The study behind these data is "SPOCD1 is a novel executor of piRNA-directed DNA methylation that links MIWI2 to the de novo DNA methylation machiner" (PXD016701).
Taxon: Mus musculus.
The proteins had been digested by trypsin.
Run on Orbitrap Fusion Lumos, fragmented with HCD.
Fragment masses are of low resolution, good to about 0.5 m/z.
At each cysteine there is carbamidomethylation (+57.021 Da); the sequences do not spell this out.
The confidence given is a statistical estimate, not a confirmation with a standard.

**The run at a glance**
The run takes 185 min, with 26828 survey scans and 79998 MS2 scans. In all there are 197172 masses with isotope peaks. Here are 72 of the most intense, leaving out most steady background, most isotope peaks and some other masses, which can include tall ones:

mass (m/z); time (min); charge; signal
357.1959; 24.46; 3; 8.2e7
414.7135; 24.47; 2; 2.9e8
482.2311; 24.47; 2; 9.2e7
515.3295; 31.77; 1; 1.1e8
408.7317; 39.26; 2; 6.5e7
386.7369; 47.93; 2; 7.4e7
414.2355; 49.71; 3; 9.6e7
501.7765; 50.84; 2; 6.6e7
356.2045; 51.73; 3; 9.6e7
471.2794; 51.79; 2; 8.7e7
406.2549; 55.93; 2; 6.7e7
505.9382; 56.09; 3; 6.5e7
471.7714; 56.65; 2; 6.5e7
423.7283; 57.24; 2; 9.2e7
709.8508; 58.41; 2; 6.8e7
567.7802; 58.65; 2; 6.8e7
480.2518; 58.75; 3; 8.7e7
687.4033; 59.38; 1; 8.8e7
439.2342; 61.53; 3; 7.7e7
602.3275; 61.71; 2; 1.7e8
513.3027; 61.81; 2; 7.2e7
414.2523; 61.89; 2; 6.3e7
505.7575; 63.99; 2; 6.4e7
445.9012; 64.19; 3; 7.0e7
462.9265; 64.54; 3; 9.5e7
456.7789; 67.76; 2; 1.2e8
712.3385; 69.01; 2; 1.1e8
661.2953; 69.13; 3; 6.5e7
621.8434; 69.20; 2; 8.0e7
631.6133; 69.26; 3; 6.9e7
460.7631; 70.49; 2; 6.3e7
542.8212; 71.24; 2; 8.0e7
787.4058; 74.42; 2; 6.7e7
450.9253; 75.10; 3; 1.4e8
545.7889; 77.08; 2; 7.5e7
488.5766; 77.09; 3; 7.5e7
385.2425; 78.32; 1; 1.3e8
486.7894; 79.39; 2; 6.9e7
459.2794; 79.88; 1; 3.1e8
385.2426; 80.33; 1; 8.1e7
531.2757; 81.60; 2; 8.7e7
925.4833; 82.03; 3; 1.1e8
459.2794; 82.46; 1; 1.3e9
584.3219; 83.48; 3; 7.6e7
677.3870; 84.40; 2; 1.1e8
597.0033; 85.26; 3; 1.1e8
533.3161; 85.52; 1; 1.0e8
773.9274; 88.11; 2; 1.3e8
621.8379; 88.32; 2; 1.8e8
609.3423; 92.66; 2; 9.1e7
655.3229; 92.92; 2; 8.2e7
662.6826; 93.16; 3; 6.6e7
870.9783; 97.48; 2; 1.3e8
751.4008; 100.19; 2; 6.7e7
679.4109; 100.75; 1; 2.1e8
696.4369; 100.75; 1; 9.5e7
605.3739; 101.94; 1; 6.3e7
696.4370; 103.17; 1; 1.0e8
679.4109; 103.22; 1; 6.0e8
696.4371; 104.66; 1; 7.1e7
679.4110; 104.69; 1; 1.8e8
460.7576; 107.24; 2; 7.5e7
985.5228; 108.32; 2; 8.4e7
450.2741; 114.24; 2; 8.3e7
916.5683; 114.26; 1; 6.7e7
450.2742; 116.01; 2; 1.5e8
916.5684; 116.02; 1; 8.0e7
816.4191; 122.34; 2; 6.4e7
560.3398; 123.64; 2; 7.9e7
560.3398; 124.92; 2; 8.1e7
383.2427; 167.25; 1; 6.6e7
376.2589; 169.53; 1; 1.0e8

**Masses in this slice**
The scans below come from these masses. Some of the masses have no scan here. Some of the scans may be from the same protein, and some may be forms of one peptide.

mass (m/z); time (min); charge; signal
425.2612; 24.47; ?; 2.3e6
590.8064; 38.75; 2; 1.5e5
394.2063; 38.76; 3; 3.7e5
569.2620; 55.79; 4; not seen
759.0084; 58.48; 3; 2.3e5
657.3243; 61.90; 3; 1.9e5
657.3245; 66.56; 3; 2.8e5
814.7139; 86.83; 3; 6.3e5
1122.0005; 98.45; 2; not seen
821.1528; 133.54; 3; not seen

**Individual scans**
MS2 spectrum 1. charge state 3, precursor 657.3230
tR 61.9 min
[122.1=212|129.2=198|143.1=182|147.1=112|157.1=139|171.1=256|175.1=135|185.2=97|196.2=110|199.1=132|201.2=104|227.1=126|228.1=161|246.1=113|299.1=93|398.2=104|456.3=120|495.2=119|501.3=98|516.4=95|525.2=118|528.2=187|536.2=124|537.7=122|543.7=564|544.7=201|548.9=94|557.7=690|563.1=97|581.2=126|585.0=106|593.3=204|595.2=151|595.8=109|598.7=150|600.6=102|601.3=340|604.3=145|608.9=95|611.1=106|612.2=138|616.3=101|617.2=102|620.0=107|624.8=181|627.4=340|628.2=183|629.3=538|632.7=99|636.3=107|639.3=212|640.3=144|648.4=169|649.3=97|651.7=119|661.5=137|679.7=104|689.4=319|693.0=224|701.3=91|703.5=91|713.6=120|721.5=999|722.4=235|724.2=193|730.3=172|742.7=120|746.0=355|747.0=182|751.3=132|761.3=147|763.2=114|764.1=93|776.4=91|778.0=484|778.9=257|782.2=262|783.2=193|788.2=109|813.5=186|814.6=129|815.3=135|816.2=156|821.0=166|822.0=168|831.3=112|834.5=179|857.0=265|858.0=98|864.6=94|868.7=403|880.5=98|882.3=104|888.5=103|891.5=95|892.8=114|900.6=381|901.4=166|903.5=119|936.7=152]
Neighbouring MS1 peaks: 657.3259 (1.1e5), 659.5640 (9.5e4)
Ions assigned:
mz,ion
175.1,y1 +R
616.3,y5
834.5,y7 +AM[Oxidation]
627.4,y11^2
693.0,y12^2 +M
721.5,y13^2 +G
778.0,y14^2 +L
813.5,y15^2 +A
857.0,y16^2 +S
900.6,y17^2 +S
171.1,b2 +VA
604.3,b13^2
143.1,a2
Best match: VASSALGMGPQHAM[Oxidation]QIAER (0.99)
Protein: DNA topoisomerase 3-beta-1 (Top3b, Q9Z321)

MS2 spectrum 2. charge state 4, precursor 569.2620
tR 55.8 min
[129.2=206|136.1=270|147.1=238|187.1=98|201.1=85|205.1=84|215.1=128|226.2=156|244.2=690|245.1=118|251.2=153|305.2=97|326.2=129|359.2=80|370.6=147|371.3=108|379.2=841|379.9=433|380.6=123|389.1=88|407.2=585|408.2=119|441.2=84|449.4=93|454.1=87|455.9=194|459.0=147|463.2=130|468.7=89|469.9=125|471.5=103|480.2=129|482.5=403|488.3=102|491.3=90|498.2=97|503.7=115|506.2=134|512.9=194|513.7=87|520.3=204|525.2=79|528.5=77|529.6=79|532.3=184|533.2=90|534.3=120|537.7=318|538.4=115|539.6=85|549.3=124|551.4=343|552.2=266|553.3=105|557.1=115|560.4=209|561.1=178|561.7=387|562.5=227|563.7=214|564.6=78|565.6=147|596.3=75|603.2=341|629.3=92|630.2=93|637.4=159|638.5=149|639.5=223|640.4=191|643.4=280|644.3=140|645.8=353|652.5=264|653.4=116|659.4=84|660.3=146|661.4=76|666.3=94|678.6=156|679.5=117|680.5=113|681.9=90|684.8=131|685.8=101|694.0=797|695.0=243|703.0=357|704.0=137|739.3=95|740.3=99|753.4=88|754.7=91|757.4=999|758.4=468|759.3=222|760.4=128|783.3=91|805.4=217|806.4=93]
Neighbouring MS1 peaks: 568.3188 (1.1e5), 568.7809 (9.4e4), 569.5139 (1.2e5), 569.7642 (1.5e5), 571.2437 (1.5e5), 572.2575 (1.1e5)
Ions assigned:
mz,ion
147.1,y1 +K
532.3,y5
660.3,y6 +Q
757.4,y7 +P
379.2,y7^2
251.2,b2 +LH
498.2,b4 +CS
652.5,b10^2
703.0,b11^2 +T
561.7,b9-H2O^2
694.0,b11-H2O^2
136.1,imm. Y
661.4,y6+i
758.4,y7+i
Best match: LHCSHCDETYTLPQNGTIK (0.99)
Protein: DNA topoisomerase 3-beta-1 (Top3b, Q9Z321)

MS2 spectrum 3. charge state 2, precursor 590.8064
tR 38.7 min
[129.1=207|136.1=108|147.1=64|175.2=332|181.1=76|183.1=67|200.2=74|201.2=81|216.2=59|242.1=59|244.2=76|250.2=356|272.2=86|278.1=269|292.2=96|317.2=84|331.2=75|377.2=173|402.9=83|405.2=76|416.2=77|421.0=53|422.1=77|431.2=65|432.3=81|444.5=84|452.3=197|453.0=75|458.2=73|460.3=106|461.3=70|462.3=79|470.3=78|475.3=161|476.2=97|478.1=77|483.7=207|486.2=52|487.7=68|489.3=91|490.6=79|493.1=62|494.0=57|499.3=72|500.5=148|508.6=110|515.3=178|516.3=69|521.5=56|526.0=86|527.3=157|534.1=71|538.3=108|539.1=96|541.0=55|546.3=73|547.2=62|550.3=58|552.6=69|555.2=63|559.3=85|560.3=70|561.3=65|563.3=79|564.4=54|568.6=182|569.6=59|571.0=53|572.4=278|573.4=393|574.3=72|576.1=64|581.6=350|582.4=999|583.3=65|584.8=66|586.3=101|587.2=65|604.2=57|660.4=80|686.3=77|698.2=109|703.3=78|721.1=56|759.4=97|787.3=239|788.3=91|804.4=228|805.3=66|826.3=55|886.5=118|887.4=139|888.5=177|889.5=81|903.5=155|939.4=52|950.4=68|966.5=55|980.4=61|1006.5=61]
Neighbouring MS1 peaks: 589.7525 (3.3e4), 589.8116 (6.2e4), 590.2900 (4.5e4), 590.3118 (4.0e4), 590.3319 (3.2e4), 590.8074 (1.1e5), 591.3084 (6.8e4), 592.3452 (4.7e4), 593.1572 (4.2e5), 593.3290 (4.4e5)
Ions assigned:
mz,ion
175.2,y1 +R
331.2,y2 +R
475.3,y4 +SG
604.2,y5 +E
804.4,y7 +TV
402.9,y7^2
903.5,y8 +V
452.3,y8^2
278.1,b2 +NY
377.2,b3 +V
1006.5,b9
458.2,y4-NH3
586.3,y5-H2O
886.5,y8-NH3
460.3,b4-H2O
559.3,b5-H2O
250.2,a2
581.6,prec-H2O^2
136.1,imm. Y
805.3,y7+i
Best match: NYVTVESGRR (0.99)
Protein: DNA topoisomerase 3-beta-1 (Top3b, Q9Z321)

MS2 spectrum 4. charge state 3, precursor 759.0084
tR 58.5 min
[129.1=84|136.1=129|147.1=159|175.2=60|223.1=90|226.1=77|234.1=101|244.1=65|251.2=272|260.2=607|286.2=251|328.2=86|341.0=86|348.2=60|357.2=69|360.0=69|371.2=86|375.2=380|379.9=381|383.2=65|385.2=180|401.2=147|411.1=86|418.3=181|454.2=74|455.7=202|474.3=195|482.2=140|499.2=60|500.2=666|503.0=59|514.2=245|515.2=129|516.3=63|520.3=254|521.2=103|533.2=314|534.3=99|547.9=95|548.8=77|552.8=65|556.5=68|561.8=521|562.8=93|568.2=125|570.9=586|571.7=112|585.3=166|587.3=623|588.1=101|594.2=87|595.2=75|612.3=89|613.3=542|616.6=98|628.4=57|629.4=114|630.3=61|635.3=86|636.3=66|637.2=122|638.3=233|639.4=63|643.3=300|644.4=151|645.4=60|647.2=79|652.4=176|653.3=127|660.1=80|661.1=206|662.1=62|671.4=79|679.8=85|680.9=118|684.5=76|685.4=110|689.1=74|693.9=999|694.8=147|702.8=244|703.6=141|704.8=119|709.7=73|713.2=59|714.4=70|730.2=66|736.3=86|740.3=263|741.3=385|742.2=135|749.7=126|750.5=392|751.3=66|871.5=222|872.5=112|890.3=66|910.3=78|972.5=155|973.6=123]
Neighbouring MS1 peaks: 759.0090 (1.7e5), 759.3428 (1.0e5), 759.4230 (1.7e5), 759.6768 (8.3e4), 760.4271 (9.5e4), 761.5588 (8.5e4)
Compared with scan 2, this peptide measures about 0.98 Da heavier. Shared peaks include scan 2's b2, b10^2, b11^2 and y1.
Ions assigned:
mz,ion
147.1,y1 +K
260.2,y2 +I
418.3,y4 +GT
533.2,y5 +N[Deamidated]
379.9,y7^2 +PQ
871.5,y8 +L
972.5,y9 +T
568.2,y10^2 +Y
741.3,y13^2 +DET
251.2,b2 +LH
411.1,b3 +C
635.3,b5 +SH
910.3,b7 +CD
455.7,b7^2
520.3,b8^2 +E
570.9,b9^2 +T
652.4,b10^2 +Y
702.8,b11^2 +T
129.1,y1-H2O
740.3,y7-H2O
561.8,b9-H2O^2
693.9,b11-H2O^2
750.5,b12-H2O^2
223.1,a2
383.2,a3
643.3,b10-H2O^2 or y6-H2O
136.1,imm. Y
534.3,y5+i
872.5,y8+i
Best match: LHCSHCDETYTLPQN[Deamidated]GTIK (0.98)
Protein: DNA topoisomerase 3-beta-1 (Top3b, Q9Z321)

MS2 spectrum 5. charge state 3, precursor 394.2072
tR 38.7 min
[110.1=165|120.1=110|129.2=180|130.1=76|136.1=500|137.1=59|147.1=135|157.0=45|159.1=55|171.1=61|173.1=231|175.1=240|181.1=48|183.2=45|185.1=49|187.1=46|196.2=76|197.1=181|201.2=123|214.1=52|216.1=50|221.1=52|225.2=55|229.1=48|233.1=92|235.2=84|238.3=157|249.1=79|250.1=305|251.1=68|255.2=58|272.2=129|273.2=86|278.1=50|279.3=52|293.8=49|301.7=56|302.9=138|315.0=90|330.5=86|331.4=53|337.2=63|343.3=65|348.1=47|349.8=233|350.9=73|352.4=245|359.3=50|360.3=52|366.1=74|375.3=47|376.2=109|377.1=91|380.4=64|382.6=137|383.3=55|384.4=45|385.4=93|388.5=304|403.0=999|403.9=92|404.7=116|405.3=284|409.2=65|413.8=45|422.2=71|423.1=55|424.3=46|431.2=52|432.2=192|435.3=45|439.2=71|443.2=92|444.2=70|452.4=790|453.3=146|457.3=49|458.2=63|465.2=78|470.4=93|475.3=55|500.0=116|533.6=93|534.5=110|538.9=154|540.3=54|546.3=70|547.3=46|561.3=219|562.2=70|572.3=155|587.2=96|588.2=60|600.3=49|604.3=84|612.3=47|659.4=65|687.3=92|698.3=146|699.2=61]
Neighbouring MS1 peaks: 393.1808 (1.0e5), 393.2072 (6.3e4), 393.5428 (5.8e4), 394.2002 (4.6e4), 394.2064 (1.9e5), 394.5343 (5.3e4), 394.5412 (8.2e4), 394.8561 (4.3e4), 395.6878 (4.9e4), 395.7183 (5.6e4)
The same neutral mass as scan 3, at another charge and at about the same time. Shared peaks include scan 3's b2, y1, y4, y5, y7^2 and y8^2.
Ions assigned:
mz,ion
175.1,y1 +R
475.3,y4 +SGR
238.3,y4^2
604.3,y5 +E
302.9,y5^2
352.4,y6^2 +V
403.0,y7^2 +T
452.4,y8^2 +V
278.1,b2 +NY
250.1,a2
136.1,imm. Y
Best match: NYVTVESGRR (0.99)
Protein: DNA topoisomerase 3-beta-1 (Top3b, Q9Z321)

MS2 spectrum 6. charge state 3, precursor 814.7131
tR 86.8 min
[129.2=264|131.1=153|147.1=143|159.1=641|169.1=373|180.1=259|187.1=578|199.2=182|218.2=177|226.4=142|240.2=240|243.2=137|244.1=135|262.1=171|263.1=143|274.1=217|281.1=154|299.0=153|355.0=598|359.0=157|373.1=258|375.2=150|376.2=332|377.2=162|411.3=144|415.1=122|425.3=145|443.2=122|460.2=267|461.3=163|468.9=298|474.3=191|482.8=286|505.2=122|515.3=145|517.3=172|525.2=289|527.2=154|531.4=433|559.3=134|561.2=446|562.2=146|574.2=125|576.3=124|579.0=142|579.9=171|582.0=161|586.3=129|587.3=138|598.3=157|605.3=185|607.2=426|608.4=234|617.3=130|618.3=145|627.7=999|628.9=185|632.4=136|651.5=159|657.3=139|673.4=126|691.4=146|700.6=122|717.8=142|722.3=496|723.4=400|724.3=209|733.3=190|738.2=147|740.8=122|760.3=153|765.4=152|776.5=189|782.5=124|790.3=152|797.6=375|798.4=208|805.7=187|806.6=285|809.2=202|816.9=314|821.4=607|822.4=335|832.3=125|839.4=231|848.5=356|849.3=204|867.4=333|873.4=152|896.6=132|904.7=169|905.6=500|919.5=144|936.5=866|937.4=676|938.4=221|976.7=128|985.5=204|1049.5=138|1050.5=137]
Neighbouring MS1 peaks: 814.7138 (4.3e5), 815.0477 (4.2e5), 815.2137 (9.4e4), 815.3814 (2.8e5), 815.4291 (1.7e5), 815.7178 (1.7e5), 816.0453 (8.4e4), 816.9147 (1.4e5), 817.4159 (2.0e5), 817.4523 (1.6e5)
Ions assigned:
mz,ion
147.1,y1 +K
218.2,y2 +A
460.2,y4 +NK
607.2,y5 +F
722.3,y6 +D
821.4,y7 +V
936.5,y8 +D
1049.5,y9 +L
617.3,y11^2 +AL
797.6,y14^2 +CEA
187.1,b2 +VS
373.1,b4 +AD
474.3,b5 +T
605.3,b11^2
443.2,y4-NH3
919.5,y8-NH3
169.1,b2-H2O
832.3,b8-NH3
159.1,a2
822.4,y7+i
Best match: VSADTCNTCEAALLDVDFNKAK (0.99)
Protein: DNA topoisomerase 3-beta-1 (Top3b, Q9Z321)

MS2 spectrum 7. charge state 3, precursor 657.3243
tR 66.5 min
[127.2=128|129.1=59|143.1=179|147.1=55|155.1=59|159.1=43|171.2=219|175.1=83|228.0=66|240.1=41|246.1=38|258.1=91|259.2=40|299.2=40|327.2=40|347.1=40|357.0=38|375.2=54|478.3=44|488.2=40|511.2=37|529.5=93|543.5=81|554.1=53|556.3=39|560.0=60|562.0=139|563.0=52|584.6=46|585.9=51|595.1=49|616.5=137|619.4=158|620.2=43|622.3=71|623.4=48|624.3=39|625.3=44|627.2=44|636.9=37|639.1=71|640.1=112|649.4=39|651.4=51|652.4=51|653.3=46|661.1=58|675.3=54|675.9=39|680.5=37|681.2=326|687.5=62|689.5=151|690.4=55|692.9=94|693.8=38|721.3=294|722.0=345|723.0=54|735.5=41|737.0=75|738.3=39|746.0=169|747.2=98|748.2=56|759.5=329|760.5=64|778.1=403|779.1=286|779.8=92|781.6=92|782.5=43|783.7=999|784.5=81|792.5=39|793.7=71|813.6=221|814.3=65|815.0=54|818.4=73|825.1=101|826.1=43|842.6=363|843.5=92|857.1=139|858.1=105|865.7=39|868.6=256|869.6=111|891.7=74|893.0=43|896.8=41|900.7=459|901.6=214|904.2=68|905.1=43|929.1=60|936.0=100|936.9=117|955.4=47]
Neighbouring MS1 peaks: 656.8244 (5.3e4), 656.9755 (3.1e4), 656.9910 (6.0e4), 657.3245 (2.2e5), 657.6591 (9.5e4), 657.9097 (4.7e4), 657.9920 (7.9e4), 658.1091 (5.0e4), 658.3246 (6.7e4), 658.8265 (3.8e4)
The same precursor as scan 1, but 5 min later. A modification may sit on another residue here, which would move the fragments between the two sites. Shared peaks include scan 1's y1, y5, y12^2, y13^2, y14^2, y15^2, y16^2 and y17^2.
Ions assigned:
mz,ion
175.1,y1 +R
375.2,y3 +AE
488.2,y4 +I
616.5,y5 +Q
818.4,y7 +AM
955.4,y8 +H
619.4,y11^2 +GPQ
692.9,y12^2 +M[Oxidation]
721.3,y13^2 +G
778.1,y14^2 +L
813.6,y15^2 +A
857.1,y16^2 +S
900.7,y17^2 +S
936.0,y18^2 +A
171.2,b2 +VA
258.1,b3 +S
529.5,b6 +SAL
825.1,b17-H2O^2
143.1,a2
Best match: VASSALGM[Oxidation]GPQHAMQIAER (0.99)
Protein: DNA topoisomerase 3-beta-1 (Top3b, Q9Z321)

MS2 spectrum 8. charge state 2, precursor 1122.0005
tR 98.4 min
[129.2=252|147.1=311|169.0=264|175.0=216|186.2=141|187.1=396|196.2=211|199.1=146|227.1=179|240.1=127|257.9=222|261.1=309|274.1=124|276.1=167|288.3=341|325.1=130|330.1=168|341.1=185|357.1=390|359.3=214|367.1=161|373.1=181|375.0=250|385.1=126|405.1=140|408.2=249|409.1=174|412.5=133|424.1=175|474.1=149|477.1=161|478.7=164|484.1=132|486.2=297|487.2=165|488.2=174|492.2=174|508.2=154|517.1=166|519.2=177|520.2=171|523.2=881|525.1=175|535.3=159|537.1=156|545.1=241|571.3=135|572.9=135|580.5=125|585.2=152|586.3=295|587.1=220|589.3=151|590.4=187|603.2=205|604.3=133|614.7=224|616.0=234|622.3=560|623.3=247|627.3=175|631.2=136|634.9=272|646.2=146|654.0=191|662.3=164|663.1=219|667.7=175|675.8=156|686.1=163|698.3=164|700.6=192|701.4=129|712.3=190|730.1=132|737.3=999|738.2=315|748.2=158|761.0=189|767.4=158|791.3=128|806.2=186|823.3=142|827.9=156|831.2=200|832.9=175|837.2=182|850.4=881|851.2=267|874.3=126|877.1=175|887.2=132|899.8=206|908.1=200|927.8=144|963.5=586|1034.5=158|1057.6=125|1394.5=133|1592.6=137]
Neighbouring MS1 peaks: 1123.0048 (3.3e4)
Against scan 6, the neutral mass is about 199.13 Da lighter. Shared peaks include scan 6's b2, b4, b5 and y1. Moved by the same mass: that scan's y4 to 261.1 (y2 here), y5 to 408.2 (y3 here), y6 to 523.2 (y4 here), y7 to 622.3 (y5 here), y8 to 737.3 (y6 here).
Ions assigned:
mz,ion
147.1,y1 +K
261.1,y2 +N
408.2,y3 +F
523.2,y4 +D
622.3,y5 +V
737.3,y6 +D
850.4,y7 +L
963.5,y8 +L
1034.5,y9 +A
1394.5,y12 +CEA
187.1,b2 +VS
373.1,b4 +AD
474.1,b5 +T
748.2,b7 +CN
1592.6,y14-NH3
169.0,b2-H2O
240.1,b3-H2O
831.2,b8-H2O
623.3,y5+i
738.2,y6+i
851.2,y7+i
Best match: VSADTCNTCEAALLDVDFNK (0.99)
Protein: DNA topoisomerase 3-beta-1 (Top3b, Q9Z321)

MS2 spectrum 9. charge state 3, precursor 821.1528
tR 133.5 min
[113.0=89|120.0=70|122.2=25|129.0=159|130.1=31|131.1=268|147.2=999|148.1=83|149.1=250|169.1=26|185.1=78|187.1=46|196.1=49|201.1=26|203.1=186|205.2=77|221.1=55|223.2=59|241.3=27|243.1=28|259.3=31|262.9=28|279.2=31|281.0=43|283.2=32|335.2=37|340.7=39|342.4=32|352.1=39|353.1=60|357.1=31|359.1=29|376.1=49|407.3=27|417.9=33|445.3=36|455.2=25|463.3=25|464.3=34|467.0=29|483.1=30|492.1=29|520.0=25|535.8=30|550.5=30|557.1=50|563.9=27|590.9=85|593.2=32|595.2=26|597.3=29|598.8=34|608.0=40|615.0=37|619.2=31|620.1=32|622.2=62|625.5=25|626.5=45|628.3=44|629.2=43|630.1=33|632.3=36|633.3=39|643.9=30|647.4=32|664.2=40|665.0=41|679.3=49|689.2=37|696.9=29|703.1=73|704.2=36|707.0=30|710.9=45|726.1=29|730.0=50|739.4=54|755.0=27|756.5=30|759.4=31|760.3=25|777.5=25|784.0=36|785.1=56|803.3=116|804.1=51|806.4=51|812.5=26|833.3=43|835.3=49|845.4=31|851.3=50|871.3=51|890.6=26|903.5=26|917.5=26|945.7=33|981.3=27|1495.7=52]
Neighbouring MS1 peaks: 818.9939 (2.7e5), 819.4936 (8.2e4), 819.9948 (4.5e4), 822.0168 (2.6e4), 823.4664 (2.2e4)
Ions assigned: no assignments
Best match: no reliable match

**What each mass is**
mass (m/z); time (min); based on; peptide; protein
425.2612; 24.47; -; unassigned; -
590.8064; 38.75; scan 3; NYVTVESGRR; Top3b
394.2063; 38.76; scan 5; NYVTVESGRR; Top3b
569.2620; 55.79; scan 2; LHCSHCDETYTLPQNGTIK; Top3b
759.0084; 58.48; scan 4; LHCSHCDETYTLPQN[Deamidated]GTIK; Top3b
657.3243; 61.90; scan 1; VASSALGMGPQHAM[Oxidation]QIAER; Top3b
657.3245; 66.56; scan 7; VASSALGM[Oxidation]GPQHAMQIAER; Top3b
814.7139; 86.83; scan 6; VSADTCNTCEAALLDVDFNKAK; Top3b
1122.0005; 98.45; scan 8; VSADTCNTCEAALLDVDFNK; Top3b
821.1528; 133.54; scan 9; unassigned; -

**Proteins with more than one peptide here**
- Scans 1, 2, 3, 4, 5, 6, 7 and 8: 5 peptides of DNA topoisomerase 3-beta-1 (Top3b, Q9Z321). These scans cover residues 309-327, 525-534, 641-659 and 766-787 of its 862 residues.